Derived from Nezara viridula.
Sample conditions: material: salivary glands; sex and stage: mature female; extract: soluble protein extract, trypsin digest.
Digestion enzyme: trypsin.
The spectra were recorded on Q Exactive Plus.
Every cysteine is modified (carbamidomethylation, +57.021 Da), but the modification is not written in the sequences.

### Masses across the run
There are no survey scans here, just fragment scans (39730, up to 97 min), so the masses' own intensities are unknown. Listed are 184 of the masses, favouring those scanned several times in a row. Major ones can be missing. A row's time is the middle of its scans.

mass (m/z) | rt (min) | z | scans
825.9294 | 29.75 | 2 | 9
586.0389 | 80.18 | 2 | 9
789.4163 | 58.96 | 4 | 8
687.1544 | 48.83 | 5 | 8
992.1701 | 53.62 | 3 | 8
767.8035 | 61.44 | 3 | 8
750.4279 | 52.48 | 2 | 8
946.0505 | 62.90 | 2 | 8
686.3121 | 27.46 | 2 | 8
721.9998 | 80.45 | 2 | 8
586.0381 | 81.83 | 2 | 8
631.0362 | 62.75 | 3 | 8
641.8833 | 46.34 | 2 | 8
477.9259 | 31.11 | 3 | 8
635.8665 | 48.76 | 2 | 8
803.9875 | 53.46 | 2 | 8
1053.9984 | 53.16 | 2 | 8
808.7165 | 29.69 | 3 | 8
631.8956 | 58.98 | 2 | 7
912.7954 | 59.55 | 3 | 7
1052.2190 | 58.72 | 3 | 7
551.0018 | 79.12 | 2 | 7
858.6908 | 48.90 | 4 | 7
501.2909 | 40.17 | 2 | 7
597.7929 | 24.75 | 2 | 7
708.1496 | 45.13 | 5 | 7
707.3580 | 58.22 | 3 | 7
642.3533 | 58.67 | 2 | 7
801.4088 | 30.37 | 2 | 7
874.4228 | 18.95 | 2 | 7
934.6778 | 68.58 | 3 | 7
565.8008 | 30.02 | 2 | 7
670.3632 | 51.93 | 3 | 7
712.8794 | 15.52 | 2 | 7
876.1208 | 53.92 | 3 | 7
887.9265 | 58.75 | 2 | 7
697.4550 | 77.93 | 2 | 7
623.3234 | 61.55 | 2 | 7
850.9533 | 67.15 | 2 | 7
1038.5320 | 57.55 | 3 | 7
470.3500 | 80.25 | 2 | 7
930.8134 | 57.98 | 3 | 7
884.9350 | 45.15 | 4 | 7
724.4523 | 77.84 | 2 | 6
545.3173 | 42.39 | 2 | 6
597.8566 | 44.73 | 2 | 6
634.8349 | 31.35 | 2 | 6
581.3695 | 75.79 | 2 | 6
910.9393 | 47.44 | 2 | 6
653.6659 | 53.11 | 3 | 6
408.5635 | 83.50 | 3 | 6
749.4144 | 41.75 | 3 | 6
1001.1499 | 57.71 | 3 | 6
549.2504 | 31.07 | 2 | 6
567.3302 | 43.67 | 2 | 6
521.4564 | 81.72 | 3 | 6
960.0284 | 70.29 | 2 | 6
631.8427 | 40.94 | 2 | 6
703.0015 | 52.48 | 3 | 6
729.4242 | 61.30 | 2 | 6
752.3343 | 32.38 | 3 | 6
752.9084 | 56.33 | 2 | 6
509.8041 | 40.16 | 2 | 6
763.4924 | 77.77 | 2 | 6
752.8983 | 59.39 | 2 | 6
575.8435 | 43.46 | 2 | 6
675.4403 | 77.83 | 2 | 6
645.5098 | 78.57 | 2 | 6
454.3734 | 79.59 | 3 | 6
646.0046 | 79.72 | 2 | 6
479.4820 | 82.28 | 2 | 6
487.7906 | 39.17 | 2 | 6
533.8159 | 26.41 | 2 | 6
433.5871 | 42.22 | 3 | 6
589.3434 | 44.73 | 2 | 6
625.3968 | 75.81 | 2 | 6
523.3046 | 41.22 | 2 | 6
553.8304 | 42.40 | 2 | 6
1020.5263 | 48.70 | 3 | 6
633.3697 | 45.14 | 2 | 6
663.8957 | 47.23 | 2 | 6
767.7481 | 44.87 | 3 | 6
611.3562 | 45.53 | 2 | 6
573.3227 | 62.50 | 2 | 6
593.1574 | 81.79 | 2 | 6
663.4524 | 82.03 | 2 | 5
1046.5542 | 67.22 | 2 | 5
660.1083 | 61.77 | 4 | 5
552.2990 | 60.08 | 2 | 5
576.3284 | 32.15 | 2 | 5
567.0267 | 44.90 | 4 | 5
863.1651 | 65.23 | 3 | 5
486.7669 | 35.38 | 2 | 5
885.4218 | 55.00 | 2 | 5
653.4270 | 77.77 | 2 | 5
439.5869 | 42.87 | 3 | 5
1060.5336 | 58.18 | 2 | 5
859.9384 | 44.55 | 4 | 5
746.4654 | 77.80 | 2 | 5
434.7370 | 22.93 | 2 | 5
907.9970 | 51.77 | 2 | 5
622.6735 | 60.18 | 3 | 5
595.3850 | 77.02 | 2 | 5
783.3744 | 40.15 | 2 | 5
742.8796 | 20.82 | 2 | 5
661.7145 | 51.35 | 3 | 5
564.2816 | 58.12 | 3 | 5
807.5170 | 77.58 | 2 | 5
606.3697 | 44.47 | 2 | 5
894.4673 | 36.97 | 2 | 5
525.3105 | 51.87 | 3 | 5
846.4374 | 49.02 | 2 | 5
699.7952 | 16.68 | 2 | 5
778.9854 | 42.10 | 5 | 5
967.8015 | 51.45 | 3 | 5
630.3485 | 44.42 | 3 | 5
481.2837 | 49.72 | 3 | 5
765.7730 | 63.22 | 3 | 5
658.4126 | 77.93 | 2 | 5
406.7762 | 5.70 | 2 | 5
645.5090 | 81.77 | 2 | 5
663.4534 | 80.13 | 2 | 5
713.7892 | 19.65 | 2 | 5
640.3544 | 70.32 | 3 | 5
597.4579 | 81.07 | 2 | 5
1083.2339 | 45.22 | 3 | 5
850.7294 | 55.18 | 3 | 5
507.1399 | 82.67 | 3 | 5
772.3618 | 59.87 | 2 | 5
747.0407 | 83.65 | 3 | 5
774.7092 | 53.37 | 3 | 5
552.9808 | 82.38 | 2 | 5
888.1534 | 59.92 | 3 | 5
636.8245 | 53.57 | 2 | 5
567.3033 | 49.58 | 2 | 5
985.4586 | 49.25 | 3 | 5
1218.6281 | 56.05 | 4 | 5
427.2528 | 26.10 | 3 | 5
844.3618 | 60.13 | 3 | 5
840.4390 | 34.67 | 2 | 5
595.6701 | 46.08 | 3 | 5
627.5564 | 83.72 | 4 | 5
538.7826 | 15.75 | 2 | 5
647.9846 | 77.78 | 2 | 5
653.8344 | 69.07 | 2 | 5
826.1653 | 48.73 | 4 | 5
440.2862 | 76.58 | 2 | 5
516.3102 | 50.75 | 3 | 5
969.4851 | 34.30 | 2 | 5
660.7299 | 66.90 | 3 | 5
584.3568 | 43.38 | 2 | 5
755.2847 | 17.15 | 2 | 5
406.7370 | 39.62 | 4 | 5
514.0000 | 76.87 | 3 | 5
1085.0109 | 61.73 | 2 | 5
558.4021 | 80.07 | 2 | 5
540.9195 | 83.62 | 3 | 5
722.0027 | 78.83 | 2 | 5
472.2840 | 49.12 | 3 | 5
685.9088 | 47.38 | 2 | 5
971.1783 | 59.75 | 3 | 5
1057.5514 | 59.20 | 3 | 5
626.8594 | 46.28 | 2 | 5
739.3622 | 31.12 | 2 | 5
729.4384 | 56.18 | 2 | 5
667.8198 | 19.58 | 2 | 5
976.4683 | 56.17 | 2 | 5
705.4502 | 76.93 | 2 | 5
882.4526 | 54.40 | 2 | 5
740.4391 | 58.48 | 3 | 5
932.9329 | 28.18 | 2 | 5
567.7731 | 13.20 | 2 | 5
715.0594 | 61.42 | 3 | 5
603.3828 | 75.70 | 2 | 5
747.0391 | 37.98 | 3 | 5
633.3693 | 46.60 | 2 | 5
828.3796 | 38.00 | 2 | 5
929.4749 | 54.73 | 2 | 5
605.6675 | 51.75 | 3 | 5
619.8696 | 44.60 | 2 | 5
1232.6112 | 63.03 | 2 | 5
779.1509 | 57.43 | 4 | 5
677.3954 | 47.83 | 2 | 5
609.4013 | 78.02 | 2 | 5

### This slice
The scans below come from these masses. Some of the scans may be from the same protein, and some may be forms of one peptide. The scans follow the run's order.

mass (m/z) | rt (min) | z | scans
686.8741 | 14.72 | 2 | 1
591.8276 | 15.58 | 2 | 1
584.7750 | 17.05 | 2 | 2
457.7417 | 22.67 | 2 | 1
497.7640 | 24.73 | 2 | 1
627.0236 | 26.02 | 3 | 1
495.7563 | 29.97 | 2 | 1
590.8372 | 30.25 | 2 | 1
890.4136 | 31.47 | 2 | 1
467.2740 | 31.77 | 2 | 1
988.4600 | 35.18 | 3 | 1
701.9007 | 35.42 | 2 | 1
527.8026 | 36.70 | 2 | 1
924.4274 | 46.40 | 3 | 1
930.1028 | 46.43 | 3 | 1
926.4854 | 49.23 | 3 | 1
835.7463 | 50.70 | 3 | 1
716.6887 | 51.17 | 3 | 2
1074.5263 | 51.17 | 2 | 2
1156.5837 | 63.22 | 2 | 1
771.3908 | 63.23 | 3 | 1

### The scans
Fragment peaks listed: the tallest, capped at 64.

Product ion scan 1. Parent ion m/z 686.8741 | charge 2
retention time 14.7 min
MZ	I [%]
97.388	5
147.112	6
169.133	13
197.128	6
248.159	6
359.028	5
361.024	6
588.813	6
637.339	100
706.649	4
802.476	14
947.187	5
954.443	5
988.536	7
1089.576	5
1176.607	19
Possible sequences:
1) VPSTADSRPTITK	0.99
What each peak is:
147.112: y1
169.133: a2
197.128: b2
248.159: y2
588.813: y11^2+
637.339: y12^2+
802.476: y7
988.536: y9
1089.576: y10
1176.607: y11

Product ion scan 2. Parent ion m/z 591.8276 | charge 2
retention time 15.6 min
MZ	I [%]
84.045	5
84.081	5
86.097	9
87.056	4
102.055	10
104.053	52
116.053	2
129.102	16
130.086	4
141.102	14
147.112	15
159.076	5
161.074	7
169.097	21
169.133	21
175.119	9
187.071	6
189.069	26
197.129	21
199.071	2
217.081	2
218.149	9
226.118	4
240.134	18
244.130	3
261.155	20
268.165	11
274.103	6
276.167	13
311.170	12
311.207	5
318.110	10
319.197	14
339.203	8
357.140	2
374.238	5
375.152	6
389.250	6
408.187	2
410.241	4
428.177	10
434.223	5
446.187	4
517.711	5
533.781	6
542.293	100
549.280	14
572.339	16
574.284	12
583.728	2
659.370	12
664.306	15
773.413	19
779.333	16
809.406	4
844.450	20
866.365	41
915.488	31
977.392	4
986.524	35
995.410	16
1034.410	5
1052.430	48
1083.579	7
Possible sequences:
1) VPAAANSPTINK	0.99
What each peak is:
84.081: imm. K-NH3
86.097: imm. L/I
87.056: imm. N
129.102: y1-H2O
130.086: y1-NH3
141.102: internal PA-CO
147.112: y1
169.097: internal PA
169.133: a2
197.129: b2
240.134: internal PAA
244.130: y2-NH3
261.155: y2
268.165: b3
311.170: internal PAAA
311.207: a4
339.203: b4
374.238: y3
410.241: b5
533.781: y11-NH3^2+
542.293: y11^2+
572.339: y5
659.370: y6
773.413: y7
809.406: b9
844.450: y8
915.488: y9
986.524: y10
1083.579: y11
Likely interfering peptide: MGESDDCITR, charge 2, m/z 592.24; its peaks: y1 175.119, b2 189.069, y2 276.167, b3 318.110, y3 389.250, y4 549.280, y5 664.306, y6 779.333, y7 866.365, y8 995.410, y9 1052.430

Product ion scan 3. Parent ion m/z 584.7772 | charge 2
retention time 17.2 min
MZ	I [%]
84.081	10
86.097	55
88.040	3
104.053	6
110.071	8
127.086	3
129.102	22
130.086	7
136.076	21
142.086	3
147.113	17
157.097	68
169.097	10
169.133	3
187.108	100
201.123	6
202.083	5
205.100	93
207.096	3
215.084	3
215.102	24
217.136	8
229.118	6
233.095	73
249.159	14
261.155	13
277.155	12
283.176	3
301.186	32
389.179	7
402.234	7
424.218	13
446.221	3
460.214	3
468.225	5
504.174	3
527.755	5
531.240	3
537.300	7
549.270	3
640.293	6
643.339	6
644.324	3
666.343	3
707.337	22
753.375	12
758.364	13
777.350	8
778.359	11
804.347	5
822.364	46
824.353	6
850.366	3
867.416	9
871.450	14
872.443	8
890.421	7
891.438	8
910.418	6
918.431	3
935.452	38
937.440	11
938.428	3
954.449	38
Possible sequences:
1) DVSNSELYNK	0.99
What each peak is:
84.081: imm. K-NH3
86.097: imm. L/I
88.040: a1
129.102: y1-H2O
130.086: y1-NH3
136.076: imm. Y
147.113: y1
187.108: a2
215.102: b2
261.155: y2
424.218: y3
537.300: y4
666.343: y5
753.375: y6
867.416: y7
954.449: y8

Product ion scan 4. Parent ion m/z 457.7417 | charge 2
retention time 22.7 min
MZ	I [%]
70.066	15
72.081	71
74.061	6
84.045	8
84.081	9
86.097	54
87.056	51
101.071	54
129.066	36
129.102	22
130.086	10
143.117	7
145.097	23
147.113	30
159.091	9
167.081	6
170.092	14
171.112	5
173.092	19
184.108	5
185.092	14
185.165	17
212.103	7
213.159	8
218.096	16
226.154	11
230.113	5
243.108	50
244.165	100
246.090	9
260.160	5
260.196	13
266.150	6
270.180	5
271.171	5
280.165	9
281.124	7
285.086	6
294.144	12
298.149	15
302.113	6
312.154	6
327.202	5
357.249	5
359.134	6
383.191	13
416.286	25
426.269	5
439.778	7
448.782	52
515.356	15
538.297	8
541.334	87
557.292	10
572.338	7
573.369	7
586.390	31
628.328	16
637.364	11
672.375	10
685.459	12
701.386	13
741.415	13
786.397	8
Possible sequences:
1) GANMPSIPK	0.99
What each peak is:
70.066: imm. P
84.081: imm. K-NH3
86.097: imm. L/I
87.056: imm. N
101.071: a2
129.066: b2
129.102: y1-H2O
130.086: y1-NH3
147.113: y1
167.081: internal PS-H2O
185.092: internal PS
218.096: internal NM-CO
226.154: y2-H2O
243.108: b3
244.165: y2
246.090: internal NM
271.171: y5^2+
357.249: y3
426.269: y4-H2O
541.334: y5
672.375: y6

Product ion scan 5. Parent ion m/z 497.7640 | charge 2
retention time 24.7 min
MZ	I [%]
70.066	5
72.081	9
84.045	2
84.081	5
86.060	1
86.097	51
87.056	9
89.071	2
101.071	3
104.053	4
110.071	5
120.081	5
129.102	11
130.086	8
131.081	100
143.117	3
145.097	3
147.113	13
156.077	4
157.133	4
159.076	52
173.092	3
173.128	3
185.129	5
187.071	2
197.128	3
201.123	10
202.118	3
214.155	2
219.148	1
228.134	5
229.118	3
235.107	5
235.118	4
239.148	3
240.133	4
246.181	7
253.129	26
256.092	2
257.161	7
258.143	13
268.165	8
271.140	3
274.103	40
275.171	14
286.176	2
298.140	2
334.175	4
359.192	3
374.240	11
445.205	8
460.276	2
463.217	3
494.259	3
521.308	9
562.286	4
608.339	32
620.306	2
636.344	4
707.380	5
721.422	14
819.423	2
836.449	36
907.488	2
Possible sequences:
1) SADISFVQK	0.99
What each peak is:
72.081: imm. V
84.045: imm. Q-NH3
84.081: imm. K-NH3
86.097: imm. L/I
101.071: imm. Q
120.081: imm. F
129.102: y1-H2O
130.086: y1-NH3
131.081: a2
147.113: y1
159.076: b2
173.128: internal IS-CO
187.071: internal AD
201.123: internal IS
228.134: internal VQ
229.118: internal DI
235.107: internal SF
256.092: b3-H2O
257.161: y2-H2O
258.143: y2-NH3
274.103: b3
275.171: y2
334.175: internal SFV
374.240: y3
463.217: internal DISF
521.308: y4
608.339: y5
721.422: y6
819.423: y7-NH3
836.449: y7
907.488: y8

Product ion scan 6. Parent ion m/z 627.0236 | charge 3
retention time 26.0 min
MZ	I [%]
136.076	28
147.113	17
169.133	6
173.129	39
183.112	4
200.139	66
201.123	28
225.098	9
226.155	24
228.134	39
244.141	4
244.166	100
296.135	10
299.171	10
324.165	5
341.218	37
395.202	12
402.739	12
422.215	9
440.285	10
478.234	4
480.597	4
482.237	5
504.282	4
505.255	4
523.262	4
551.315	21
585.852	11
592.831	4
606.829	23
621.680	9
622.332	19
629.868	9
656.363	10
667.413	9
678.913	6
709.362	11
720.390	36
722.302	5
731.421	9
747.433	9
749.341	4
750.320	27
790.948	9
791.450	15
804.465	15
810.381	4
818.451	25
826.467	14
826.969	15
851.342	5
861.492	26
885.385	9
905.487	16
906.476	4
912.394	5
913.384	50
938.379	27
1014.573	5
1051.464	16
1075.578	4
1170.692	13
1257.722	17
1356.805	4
Possible sequences:
1) NIASHVSPVIGHVQPVPK	0.99
What each peak is:
147.113: y1
200.139: a2
225.098: internal SH
226.155: y2-H2O
228.134: b2
244.166: y2
296.135: internal ASH
299.171: b3
324.165: internal SHV
395.202: b8-NH3^2+
402.739: y7^2+
422.215: internal GHVQ
440.285: y4
505.255: b5-H2O
523.262: b5
551.315: y5-NH3
585.852: y11^2+
606.829: b12^2+
622.332: b6
656.363: b13^2+
667.413: y6
709.362: b7
720.390: b14^2+
747.433: y14^2+
790.948: y15^2+
791.450: y15^2+ isotope
804.465: y7
818.451: b16^2+
826.467: y16^2+
826.969: y16^2+ isotope
861.492: y8
905.487: b9
1075.578: b11
1170.692: y11
1257.722: y12
1356.805: y13

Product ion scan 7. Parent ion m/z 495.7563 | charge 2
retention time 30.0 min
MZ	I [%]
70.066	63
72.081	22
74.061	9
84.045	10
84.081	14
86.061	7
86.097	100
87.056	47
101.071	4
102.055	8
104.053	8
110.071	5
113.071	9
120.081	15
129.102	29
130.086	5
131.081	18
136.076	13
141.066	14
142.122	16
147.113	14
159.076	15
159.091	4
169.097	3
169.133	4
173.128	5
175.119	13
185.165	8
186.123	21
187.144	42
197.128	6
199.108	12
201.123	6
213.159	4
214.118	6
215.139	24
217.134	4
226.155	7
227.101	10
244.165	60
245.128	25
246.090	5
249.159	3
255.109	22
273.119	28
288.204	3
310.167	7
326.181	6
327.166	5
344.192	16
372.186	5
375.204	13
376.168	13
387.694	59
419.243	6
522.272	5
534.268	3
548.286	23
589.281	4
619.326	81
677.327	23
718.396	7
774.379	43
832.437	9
Possible sequences:
1) GTNVPFMPK	0.99
What each peak is:
70.066: imm. P
72.081: imm. V
74.061: imm. T
84.081: imm. K-NH3
87.056: imm. N
104.053: imm. M
120.081: imm. F
129.102: y1-H2O
130.086: y1-NH3
131.081: a2
141.066: b2-H2O
147.113: y1
159.076: b2
226.155: y2-H2O
244.165: y2
255.109: b3-H2O
273.119: b3
310.167: y5^2+
344.192: a4
372.186: b4
375.204: y3
376.168: internal PFM
522.272: y4
619.326: y5
718.396: y6
832.437: y7

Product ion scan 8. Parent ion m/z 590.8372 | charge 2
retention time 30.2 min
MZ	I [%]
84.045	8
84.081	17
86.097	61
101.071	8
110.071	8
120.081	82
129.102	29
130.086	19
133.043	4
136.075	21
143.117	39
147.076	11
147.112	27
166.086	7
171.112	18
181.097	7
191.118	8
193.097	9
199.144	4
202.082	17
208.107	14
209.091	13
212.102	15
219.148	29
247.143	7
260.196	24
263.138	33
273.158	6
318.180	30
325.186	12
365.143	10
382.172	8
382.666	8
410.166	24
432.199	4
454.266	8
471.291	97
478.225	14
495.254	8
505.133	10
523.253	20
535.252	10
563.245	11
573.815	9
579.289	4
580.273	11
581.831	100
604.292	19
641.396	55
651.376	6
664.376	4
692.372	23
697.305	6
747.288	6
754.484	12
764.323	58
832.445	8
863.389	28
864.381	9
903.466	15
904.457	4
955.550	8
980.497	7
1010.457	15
Possible sequences:
1) QPSNIGIPNLK	0.99
What each peak is:
84.045: imm. Q-NH3
84.081: imm. K-NH3
86.097: imm. L/I
101.071: a1
129.102: y1-H2O
130.086: y1-NH3
143.117: internal IG-CO
147.112: y1
171.112: internal IG
202.082: internal SN
208.107: b2-H2O
209.091: b2-NH3
212.102: internal PN
260.196: y2
325.186: internal IPN
410.166: b4-NH3
454.266: y4-NH3
471.291: y4
523.253: b5-NH3
579.289: b6-H2O
580.273: b6-NH3
581.831: precursor-H2O^2+
641.396: y6
692.372: b7-H2O
754.484: y7
903.466: b9-H2O
904.457: b9-NH3
955.550: y9

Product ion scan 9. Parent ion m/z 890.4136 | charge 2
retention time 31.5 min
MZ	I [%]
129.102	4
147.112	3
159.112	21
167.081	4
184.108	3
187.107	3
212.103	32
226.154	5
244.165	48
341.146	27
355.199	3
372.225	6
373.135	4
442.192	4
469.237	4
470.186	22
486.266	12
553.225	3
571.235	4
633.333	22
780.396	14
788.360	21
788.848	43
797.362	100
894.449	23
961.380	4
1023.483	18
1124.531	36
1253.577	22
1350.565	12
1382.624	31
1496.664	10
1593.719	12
Possible sequences:
1) SVPNEETENFFNQPK	0.99
What each peak is:
129.102: y1-H2O
147.112: y1
159.112: a2
184.108: internal PN-CO
187.107: b2
212.103: internal PN
226.154: y2-H2O
244.165: y2
341.146: internal PNE
355.199: y3-NH3
372.225: y3
373.135: internal NEE
469.237: y4-NH3
470.186: internal PNEE
486.266: y4
571.235: internal PNEET
633.333: y5
780.396: y6
788.360: y13-H2O^2+
788.848: y13-NH3^2+
797.362: y13^2+
894.449: y7
1023.483: y8
1124.531: y9
1253.577: y10
1382.624: y11
1496.664: y12
1593.719: y13

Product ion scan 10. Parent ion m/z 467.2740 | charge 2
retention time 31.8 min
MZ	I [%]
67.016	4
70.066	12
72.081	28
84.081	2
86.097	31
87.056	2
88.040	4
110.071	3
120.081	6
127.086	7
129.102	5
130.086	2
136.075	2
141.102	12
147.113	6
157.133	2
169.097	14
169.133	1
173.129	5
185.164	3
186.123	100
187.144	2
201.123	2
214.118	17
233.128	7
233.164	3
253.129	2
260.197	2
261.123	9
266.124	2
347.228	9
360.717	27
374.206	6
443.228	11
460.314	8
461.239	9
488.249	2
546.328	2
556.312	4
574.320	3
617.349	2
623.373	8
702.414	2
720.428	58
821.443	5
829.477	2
Possible sequences:
1) NVPYLSIK	0.99
What each peak is:
70.066: imm. P
72.081: imm. V
84.081: imm. K-NH3
86.097: imm. L/I
87.056: a1
129.102: y1-H2O
130.086: y1-NH3
136.075: imm. Y
147.113: y1
173.129: internal LS-CO
186.123: a2
201.123: internal LS
214.118: b2
233.128: internal PY-CO
260.197: y2
261.123: internal PY
347.228: y3
360.717: y6^2+
374.206: internal PYL
460.314: y4
461.239: internal PYLS
574.320: internal PYLSI
623.373: y5
702.414: y6-H2O
720.428: y6

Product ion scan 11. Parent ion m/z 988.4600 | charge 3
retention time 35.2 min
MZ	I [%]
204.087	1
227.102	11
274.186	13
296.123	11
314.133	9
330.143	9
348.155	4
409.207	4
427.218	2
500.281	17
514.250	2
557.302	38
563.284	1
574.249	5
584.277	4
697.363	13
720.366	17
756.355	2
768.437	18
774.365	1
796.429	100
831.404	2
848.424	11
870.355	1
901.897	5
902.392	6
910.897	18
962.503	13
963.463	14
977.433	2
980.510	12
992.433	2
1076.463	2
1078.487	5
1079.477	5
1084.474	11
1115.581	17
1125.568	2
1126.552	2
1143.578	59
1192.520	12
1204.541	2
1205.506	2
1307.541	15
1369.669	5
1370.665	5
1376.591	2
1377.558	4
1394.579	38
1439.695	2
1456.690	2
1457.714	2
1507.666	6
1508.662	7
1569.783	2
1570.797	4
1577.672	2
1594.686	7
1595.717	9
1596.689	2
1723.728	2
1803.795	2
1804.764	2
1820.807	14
Possible sequences:
1) RPNSELVPSYPESLSDNDDQYGPEVR	0.99
What each peak is:
227.102: internal PE
274.186: y2
296.123: internal PES-H2O
314.133: internal PES
330.143: internal PSY-H2O
348.155: internal PSY
427.218: internal PESL
500.281: y4
514.250: internal PESLS
557.302: y5
563.284: b10-H2O^2+
574.249: internal PSYPE
584.277: b5
697.363: b6
720.366: y6
768.437: a7
796.429: b7
831.404: y7-NH3
848.424: y7
901.897: y16-H2O^2+
902.392: y16-NH3^2+
910.897: y16^2+
962.503: b9-H2O
963.463: y8
980.510: b9
992.433: y17^2+
1078.487: y9
1084.474: y19^2+
1115.581: a10
1125.568: b10-H2O
1126.552: b10-NH3
1143.578: b10
1192.520: y10
1307.541: y11
1369.669: b12
1370.665: b12 isotope
1377.558: y12-NH3
1394.579: y12
1439.695: b13-NH3
1456.690: b13
1507.666: y13
1508.662: y13 isotope
1569.783: b14
1570.797: b14 isotope
1577.672: y14-NH3
1594.686: y14
1723.728: y15
1820.807: y16

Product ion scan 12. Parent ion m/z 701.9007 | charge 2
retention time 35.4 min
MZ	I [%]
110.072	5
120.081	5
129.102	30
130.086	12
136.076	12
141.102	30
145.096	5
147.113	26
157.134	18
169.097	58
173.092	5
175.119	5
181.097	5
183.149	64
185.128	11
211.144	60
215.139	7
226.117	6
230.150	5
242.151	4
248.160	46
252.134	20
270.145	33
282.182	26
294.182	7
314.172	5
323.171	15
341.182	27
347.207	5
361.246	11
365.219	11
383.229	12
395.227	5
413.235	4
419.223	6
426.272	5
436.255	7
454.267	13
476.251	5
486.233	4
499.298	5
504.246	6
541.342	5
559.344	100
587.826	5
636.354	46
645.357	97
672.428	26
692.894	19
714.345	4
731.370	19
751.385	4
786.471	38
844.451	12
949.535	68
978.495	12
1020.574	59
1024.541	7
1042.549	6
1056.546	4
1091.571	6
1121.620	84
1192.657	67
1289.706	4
Possible sequences:
1) LPATAYNLPTITK	0.99
What each peak is:
129.102: y1-H2O
130.086: y1-NH3
136.076: imm. Y
141.102: internal PA-CO
145.096: internal AT-CO
147.113: y1
169.097: internal PA
173.092: internal AT
183.149: a2
211.144: b2
215.139: internal TI
230.150: y2-H2O
248.160: y2
252.134: internal PAT-H2O
270.145: internal PAT
282.182: b3
341.182: internal PATA
361.246: y3
365.219: b4-H2O
383.229: b4
426.272: a5
436.255: b5-H2O
454.267: b5
504.246: internal PATAY
559.344: y5
587.826: y11-H2O^2+
636.354: y12-H2O^2+
645.357: y12^2+
672.428: y6
692.894: precursor-H2O^2+
714.345: b7-NH3
731.370: b7
786.471: y7
844.451: b8
949.535: y8
1020.574: y9
1024.541: b10-H2O
1042.549: b10
1121.620: y10
1192.657: y11
1289.706: y12

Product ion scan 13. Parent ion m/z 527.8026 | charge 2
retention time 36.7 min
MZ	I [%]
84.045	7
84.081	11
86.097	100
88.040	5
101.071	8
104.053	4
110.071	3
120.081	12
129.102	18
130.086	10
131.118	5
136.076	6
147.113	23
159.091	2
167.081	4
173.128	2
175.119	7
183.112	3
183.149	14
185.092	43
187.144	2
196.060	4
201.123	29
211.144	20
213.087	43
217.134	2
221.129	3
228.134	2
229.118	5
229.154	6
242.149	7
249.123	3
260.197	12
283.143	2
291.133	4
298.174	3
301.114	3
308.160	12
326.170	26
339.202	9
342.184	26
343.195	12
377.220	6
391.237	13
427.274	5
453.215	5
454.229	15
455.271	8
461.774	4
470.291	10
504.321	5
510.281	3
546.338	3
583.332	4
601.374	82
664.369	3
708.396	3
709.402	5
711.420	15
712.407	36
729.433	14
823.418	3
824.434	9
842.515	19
Possible sequences:
1) DPLQPLMIK	0.99
What each peak is:
84.045: imm. Q-NH3
84.081: imm. K-NH3
86.097: imm. L/I
88.040: a1
101.071: imm. Q
104.053: imm. M
129.102: y1-H2O
130.086: y1-NH3
147.113: y1
183.149: internal PL-CO
185.092: a2
211.144: internal PL
213.087: b2
242.149: internal LQ
260.197: y2
298.174: a3
308.160: b3-H2O
326.170: b3
339.202: internal PLQ
342.184: internal PLM
391.237: y3
454.229: b4
455.271: internal PLMI
461.774: y8-NH3^2+
470.291: y8^2+
504.321: y4
601.374: y5
664.369: b6
712.407: y6-NH3
729.433: y6
842.515: y7

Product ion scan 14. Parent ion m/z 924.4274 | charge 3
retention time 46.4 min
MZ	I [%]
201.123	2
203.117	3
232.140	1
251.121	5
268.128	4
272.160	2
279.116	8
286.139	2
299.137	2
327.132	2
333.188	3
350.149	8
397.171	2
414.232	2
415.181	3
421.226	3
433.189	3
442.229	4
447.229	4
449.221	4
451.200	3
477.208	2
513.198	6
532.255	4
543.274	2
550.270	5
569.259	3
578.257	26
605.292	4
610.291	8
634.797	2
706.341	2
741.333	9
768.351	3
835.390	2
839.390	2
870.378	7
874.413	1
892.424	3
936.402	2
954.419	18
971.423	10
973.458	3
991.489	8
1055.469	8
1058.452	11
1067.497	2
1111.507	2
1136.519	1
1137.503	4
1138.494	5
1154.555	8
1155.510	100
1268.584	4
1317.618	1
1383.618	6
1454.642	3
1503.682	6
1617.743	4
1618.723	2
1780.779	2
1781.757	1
Possible sequences:
1) FMAVTPSTGVYYADIPSTEMYNTGR	0.99
What each peak is:
201.123: internal VT
232.140: y2
251.121: a2
268.128: internal TPS-H2O
272.160: internal AVT
279.116: b2
286.139: internal TPS
299.137: internal YY-CO
327.132: internal YY
333.188: y3
350.149: b3
415.181: internal PSTE
421.226: a4
442.229: internal PSTGV
447.229: y4
449.221: b4
477.208: y8-H2O^2+
513.198: internal YYAD
532.255: b5-H2O
550.270: b5
569.259: y10-H2O^2+
578.257: y10^2+
605.292: internal PSTGVY
610.291: y5
634.797: y11^2+
741.333: y6
835.390: b8
870.378: y7
874.413: b9-H2O
892.424: b9
971.423: y8
991.489: b10
1058.452: y9
1111.507: y20^2+
1137.503: y10-H2O
1138.494: y10-NH3
1154.555: b11
1155.510: y10
1268.584: y11
1317.618: b12
1383.618: y12
1454.642: y13
1503.682: b14
1780.779: y15

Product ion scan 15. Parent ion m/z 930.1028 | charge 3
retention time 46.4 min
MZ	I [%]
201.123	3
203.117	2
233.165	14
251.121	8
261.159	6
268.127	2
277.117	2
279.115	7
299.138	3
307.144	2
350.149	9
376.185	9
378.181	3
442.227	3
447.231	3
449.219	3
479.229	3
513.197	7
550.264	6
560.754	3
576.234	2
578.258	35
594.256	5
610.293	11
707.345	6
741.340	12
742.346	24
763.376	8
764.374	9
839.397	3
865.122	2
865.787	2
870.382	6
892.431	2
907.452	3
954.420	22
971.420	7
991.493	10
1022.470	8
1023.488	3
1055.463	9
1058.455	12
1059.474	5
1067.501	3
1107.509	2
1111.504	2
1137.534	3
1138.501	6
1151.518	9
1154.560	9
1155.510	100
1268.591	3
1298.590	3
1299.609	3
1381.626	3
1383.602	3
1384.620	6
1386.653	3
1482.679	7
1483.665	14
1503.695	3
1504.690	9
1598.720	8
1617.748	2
Possible sequences:
1) FMAVTP[+15.9949]STGVYYADIPSTEMYNTGR at M+1	0.90
What each peak is:
201.123: internal VT
251.121: a2
279.115: b2
350.149: b3
447.231: y4
449.219: b4
513.197: internal YYAD
550.264: b5
578.258: y10^2+
610.293: y5
741.340: y6
742.346: y6 isotope
870.382: y7
971.420: y8
1058.455: y9
1138.501: y10-NH3
1155.510: y10
1268.591: y11
1383.602: y12
1386.653: b13-H2O
1617.748: y14

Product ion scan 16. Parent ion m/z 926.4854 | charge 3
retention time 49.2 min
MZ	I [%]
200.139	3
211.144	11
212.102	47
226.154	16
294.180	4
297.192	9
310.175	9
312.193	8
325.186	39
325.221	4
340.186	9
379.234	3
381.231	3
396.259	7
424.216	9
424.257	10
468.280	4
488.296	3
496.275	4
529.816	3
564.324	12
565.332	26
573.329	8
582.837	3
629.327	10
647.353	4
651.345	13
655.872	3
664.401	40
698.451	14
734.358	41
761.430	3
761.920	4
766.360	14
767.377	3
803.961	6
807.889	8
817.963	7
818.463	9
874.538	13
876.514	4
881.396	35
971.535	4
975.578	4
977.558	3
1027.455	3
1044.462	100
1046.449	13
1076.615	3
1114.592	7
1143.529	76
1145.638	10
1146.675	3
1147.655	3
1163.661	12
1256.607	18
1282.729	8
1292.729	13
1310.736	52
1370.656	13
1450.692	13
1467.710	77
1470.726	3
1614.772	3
Possible sequences:
1) VPKPEIPITTSFPNIVYDDNLNYK	0.99
What each peak is:
211.144: internal IP
212.102: internal PN
226.154: internal PK
294.180: internal PIT-H2O
310.175: y2
312.193: internal PIT
325.186: internal PNI
325.221: b3
340.186: internal PEI
381.231: b7^2+
424.216: y3
424.257: internal PNIV
468.280: internal KPEI
488.296: b9^2+
529.816: b10-H2O^2+
565.332: internal PKPEI
573.329: b11-H2O^2+
647.353: b12-NH3^2+
651.345: y5
655.872: b12^2+
664.401: b6
734.358: y12^2+
766.360: y6
807.889: y13^2+
817.963: b15^2+
818.463: b15^2+ isotope
874.538: b8
881.396: y7
975.578: b9
1044.462: y8
1143.529: y9
1145.638: b11-H2O
1163.661: b11
1256.607: y10
1282.729: a12
1292.729: b12-H2O
1310.736: b12
1370.656: y11
1450.692: y12-NH3
1467.710: y12
1614.772: y13

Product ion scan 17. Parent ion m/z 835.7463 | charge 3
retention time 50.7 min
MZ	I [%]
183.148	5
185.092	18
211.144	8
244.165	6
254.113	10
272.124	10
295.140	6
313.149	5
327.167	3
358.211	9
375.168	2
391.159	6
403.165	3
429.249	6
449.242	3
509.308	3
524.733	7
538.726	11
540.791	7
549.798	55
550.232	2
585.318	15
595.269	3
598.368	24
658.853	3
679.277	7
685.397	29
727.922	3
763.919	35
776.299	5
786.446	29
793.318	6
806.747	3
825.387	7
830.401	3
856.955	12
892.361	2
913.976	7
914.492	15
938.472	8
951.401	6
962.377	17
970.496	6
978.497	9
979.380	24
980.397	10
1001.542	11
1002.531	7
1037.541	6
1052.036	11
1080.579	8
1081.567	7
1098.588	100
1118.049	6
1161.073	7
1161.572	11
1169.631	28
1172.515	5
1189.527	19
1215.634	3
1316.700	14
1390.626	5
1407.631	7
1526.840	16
Possible sequences:
1) SPSMFENWPLFAPSQTSPTRPK	0.99
What each peak is:
183.148: internal PL-CO
185.092: b2
211.144: internal PL
244.165: y2
254.113: b3-H2O
272.124: b3
295.140: internal PSQ-H2O
313.149: internal PSQ
358.211: internal PLF
375.168: a4
391.159: internal FEN
403.165: b4
429.249: internal PLFA
449.242: y8-NH3^2+
540.791: y10-H2O^2+
549.798: y10^2+
550.232: b5
585.318: y11^2+
598.368: y5
658.853: y12^2+
679.277: b6
685.397: y6
763.919: y14^2+
776.299: b7-NH3
786.446: y7
793.318: b7
856.955: y15^2+
913.976: y16^2+
914.492: y8
962.377: b8-NH3
978.497: y17^2+
1001.542: y9
1052.036: y18^2+
1080.579: y10-H2O
1081.567: y10-NH3
1098.588: y10
1161.073: y20^2+
1161.572: y20^2+ isotope
1169.631: y11
1172.515: b10-NH3
1189.527: b10
1316.700: y12
1390.626: b12-NH3
1407.631: b12
1526.840: y14

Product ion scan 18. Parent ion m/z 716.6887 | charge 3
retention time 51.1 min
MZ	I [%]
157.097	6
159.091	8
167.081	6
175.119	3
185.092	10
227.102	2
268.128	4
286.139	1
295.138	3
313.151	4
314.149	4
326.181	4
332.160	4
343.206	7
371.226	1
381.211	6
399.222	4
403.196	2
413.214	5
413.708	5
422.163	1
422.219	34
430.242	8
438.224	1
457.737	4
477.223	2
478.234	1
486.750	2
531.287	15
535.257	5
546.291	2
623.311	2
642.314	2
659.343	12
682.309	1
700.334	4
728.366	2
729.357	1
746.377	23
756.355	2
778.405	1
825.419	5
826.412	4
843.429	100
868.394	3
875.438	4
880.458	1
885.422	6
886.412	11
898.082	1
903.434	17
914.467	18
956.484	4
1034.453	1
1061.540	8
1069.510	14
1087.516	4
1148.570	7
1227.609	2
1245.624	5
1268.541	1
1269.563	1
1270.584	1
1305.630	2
Possible sequences:
1) SPTIFGNWPSFAPSQTSPAR	0.99
What each peak is:
157.097: a2
159.091: imm. W
167.081: b2-H2O
175.119: y1
185.092: b2
268.128: b3-H2O
286.139: b3
295.138: internal PSQ-H2O
313.151: internal PSQ
314.149: internal PSF-H2O
326.181: y3-NH3
332.160: internal PSF
343.206: y3
371.226: a4
381.211: b4-H2O
399.222: b4
403.196: internal PSFA
413.214: y4-NH3
413.708: y8-NH3^2+
422.219: y8^2+
430.242: y4
457.737: y9^2+
531.287: y5
546.291: b5
623.311: y12^2+
642.314: y6-NH3
659.343: y6
700.334: b7-NH3
728.366: y7-H2O
729.357: y7-NH3
746.377: y7
825.419: y8-H2O
826.412: y8-NH3
843.429: y8
875.438: a8
885.422: b8-H2O
886.412: b8-NH3
903.434: b8
914.467: y9
1061.540: y10
1069.510: b10-H2O
1087.516: b10
1148.570: y11
1227.609: y12-H2O
1245.624: y12
1305.630: b12

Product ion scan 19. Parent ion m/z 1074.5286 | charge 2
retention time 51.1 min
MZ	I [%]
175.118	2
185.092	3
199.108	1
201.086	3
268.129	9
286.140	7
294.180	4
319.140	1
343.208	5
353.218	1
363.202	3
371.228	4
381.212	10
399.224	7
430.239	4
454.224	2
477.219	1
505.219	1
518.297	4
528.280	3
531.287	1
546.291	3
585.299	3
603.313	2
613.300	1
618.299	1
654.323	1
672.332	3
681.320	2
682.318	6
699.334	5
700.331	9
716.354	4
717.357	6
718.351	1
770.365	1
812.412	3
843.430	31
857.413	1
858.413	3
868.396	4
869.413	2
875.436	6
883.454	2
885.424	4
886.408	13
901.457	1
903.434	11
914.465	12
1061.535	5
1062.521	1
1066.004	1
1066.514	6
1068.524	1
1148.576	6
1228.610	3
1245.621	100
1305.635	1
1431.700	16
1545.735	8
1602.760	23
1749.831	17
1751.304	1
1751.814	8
The same neutral mass as scan 18, at another charge and at about the same time. The peaks in common include that scan's y3, y4, y5, y8, y9, y10, y11 and y12.
Possible sequences:
1) SPTIFGNWPSFAPSQTSPAR	0.99
What each peak is:
175.118: y1
185.092: b2
199.108: internal PT
268.129: b3-H2O
286.140: b3
319.140: internal FGN
343.208: y3
371.228: a4
381.212: b4-H2O
399.224: b4
430.239: y4
505.219: internal FGNW
518.297: a5
528.280: b5-H2O
531.287: y5
546.291: b5
585.299: b6-H2O
603.313: b6
700.331: b7-NH3
716.354: y13^2+
717.357: b7
843.430: y8
875.436: a8
885.424: b8-H2O
886.408: b8-NH3
903.434: b8
914.465: y9
1061.535: y10
1066.004: precursor-NH3^2+
1148.576: y11
1245.621: y12
1305.635: b12
1431.700: y13
1545.735: y14
1602.760: y15
1749.831: y16

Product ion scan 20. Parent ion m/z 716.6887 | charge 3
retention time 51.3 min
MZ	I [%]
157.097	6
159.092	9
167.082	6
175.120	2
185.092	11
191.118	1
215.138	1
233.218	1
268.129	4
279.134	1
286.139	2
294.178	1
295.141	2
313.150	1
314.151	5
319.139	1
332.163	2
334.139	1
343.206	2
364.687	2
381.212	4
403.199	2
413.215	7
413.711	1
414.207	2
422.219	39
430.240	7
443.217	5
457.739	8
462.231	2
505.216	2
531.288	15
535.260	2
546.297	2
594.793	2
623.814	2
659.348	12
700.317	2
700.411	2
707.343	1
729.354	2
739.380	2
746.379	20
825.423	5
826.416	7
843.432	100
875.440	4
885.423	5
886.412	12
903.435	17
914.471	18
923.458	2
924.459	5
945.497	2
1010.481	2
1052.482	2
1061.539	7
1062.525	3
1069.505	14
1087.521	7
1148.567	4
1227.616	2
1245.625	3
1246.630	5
The same precursor as scan 18 and at about the same time. Shared peaks include that scan's y7, y8, y8^2+, y9, y9^2+, y10, y11 and y12.
Possible sequences:
1) SPTIFGNWPSFAPSQTSPAR	0.99
What each peak is:
157.097: a2
159.092: imm. W
167.082: b2-H2O
175.120: y1
185.092: b2
215.138: internal TI
268.129: b3-H2O
286.139: b3
295.141: internal PSQ-H2O
313.150: internal PSQ
314.151: internal PSF-H2O
319.139: internal FGN
332.163: internal PSF
343.206: y3
364.687: y7-H2O^2+
381.212: b4-H2O
403.199: internal PSFA
413.215: y4-NH3
413.711: y8-NH3^2+
422.219: y8^2+
430.240: y4
457.739: y9^2+
505.216: internal FGNW
531.288: y5
546.297: b5
659.348: y6
707.343: y13-H2O^2+
729.354: y7-NH3
746.379: y7
825.423: y8-H2O
843.432: y8
875.440: a8
885.423: b8-H2O
886.412: b8-NH3
903.435: b8
914.471: y9
923.458: y17-NH3^2+
1061.539: y10
1069.505: b10-H2O
1087.521: b10
1148.567: y11
1227.616: y12-H2O
1245.625: y12

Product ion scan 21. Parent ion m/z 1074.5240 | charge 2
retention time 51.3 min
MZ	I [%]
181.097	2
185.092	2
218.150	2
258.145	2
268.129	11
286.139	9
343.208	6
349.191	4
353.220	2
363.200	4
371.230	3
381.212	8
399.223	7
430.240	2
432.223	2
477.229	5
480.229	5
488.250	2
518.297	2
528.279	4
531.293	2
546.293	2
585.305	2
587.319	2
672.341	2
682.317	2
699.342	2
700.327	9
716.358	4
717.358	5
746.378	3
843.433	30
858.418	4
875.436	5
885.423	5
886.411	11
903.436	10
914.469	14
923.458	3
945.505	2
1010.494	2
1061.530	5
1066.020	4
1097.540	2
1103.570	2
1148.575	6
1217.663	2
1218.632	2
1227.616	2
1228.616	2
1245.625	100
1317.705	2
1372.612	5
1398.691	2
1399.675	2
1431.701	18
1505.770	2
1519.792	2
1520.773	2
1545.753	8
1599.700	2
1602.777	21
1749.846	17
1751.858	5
The same precursor as scan 19 and at about the same time. Recurring here: that scan's y10, y11, y12, y13, y13^2+, y14, y15 and y16.
Possible sequences:
1) SPTIFGNWPSFAPSQTSPAR	0.99
What each peak is:
185.092: b2
258.145: a3
268.129: b3-H2O
286.139: b3
343.208: y3
371.230: a4
381.212: b4-H2O
399.223: b4
430.240: y4
432.223: internal IFGN
518.297: a5
528.279: b5-H2O
531.293: y5
546.293: b5
585.305: b6-H2O
699.342: b7-H2O
700.327: b7-NH3
716.358: y13^2+
717.358: b7
746.378: y7
843.433: y8
875.436: y16^2+
885.423: b8-H2O
886.411: b8-NH3
903.436: b8
914.469: y9
923.458: y17-NH3^2+
1061.530: y10
1066.020: precursor-NH3^2+
1148.575: y11
1227.616: y12-H2O
1228.616: y12-NH3
1245.625: y12
1431.701: y13
1545.753: y14
1602.777: y15
1749.846: y16

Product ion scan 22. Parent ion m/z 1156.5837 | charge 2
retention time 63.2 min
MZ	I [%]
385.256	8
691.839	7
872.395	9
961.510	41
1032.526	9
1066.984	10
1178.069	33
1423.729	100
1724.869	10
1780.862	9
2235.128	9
Possible sequences:
1) SPSIFGNWPFFAPSQTYPIR	0.60
What each peak is:
385.256: y3
872.395: b8-NH3
961.510: y8
1423.729: y12
1780.862: y15

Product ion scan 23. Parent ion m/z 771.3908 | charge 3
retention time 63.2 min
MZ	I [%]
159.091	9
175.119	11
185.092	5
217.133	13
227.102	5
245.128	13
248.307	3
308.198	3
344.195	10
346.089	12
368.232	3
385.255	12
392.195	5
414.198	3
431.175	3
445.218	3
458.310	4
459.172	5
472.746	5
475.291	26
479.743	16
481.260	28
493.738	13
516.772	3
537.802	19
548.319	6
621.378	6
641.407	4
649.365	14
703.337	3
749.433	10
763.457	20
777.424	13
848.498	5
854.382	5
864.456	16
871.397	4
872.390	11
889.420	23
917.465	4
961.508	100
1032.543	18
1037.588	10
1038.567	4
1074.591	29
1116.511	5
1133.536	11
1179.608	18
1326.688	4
Possible sequences:
1) SPSIFGNWPFFAPSQTYPIR	0.99
What each peak is:
159.091: imm. W
175.119: y1
185.092: b2
217.133: internal PF-CO
245.128: internal PF
368.232: y3-NH3
385.255: y3
392.195: internal PFF
414.198: internal PSQT
472.746: y8-NH3^2+
481.260: y8^2+
516.772: y9^2+
548.319: y4
649.365: y5
703.337: b7
777.424: y6
864.456: y7
871.397: b8-H2O
872.390: b8-NH3
889.420: b8
961.508: y8
1032.543: y9
1116.511: b10-NH3
1133.536: b10
1179.608: y10
1326.688: y11

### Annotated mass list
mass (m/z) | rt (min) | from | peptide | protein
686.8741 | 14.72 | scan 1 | VPSTADSRPTITK | Uncharacterized protein (A0A9P0MP64)
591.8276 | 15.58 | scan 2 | VPAAANSPTINK | Uncharacterized protein (A0A9P0MP64)
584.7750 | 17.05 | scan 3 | DVSNSELYNK | Uncharacterized protein (A0A9P0MP64)
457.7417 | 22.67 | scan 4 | GANMPSIPK | Uncharacterized protein (A0A9P0MP64)
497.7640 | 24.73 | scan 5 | SADISFVQK | Uncharacterized protein (A0A9P0MP64)
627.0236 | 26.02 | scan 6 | NIASHVSPVIGHVQPVPK | Uncharacterized protein (A0A9P0MP64)
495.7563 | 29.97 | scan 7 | GTNVPFMPK | Uncharacterized protein (A0A9P0MP64)
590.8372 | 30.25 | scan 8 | QPSNIGIPNLK | Uncharacterized protein (A0A9P0MP64)
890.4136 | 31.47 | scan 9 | SVPNEETENFFNQPK | Uncharacterized protein (A0A9P0MP64)
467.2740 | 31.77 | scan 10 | NVPYLSIK | Uncharacterized protein (A0A9P0MP64)
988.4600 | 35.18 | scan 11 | RPNSELVPSYPESLSDNDDQYGPEVR | Uncharacterized protein (A0A9P0MP64)
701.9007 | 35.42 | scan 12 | LPATAYNLPTITK | Uncharacterized protein (A0A9P0MP64)
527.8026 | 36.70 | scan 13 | DPLQPLMIK | Uncharacterized protein (A0A9P0MP64)
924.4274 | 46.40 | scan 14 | FMAVTPSTGVYYADIPSTEMYNTGR | Uncharacterized protein (A0A9P0MP64)
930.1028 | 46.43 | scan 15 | FMAVTP[+15.9949]STGVYYADIPSTEMYNTGR at M+1 | Uncharacterized protein (A0A9P0MP64)
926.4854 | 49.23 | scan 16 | VPKPEIPITTSFPNIVYDDNLNYK | Uncharacterized protein (A0A9P0MP64)
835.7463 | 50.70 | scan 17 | SPSMFENWPLFAPSQTSPTRPK | Uncharacterized protein (A0A9P0MP64)
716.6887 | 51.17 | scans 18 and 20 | SPTIFGNWPSFAPSQTSPAR | Uncharacterized protein (A0A9P0MP64)
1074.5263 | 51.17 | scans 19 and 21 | SPTIFGNWPSFAPSQTSPAR | Uncharacterized protein (A0A9P0MP64)
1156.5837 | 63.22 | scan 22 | SPSIFGNWPFFAPSQTYPIR (uncertain) | Uncharacterized protein (A0A9P0MP64), if the peptide is right
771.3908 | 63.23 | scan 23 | SPSIFGNWPFFAPSQTYPIR | Uncharacterized protein (A0A9P0MP64)

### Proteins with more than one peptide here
- Scans 1, 2, 3, 4, 5, 6, 7, 8, 9, 10, 11, 12, 13, 14, 15, 16, 17, 18, 19, 20, 21 and 23: 18 peptides of Uncharacterized protein (NEZAVI_LOCUS11039, A0A9P0MP64). These scans cover residues 2847-2855, 2975-2987, 3060-3100, 3152-3164, 3190-3215, 3250-3269, 3280-3294, 3318-3328, 3389-3410, 3454-3462, 3478-3510, 3514-3521, 3530-3554 and 3565-3592 of its 3951 residues. Scan 22 may belong here too.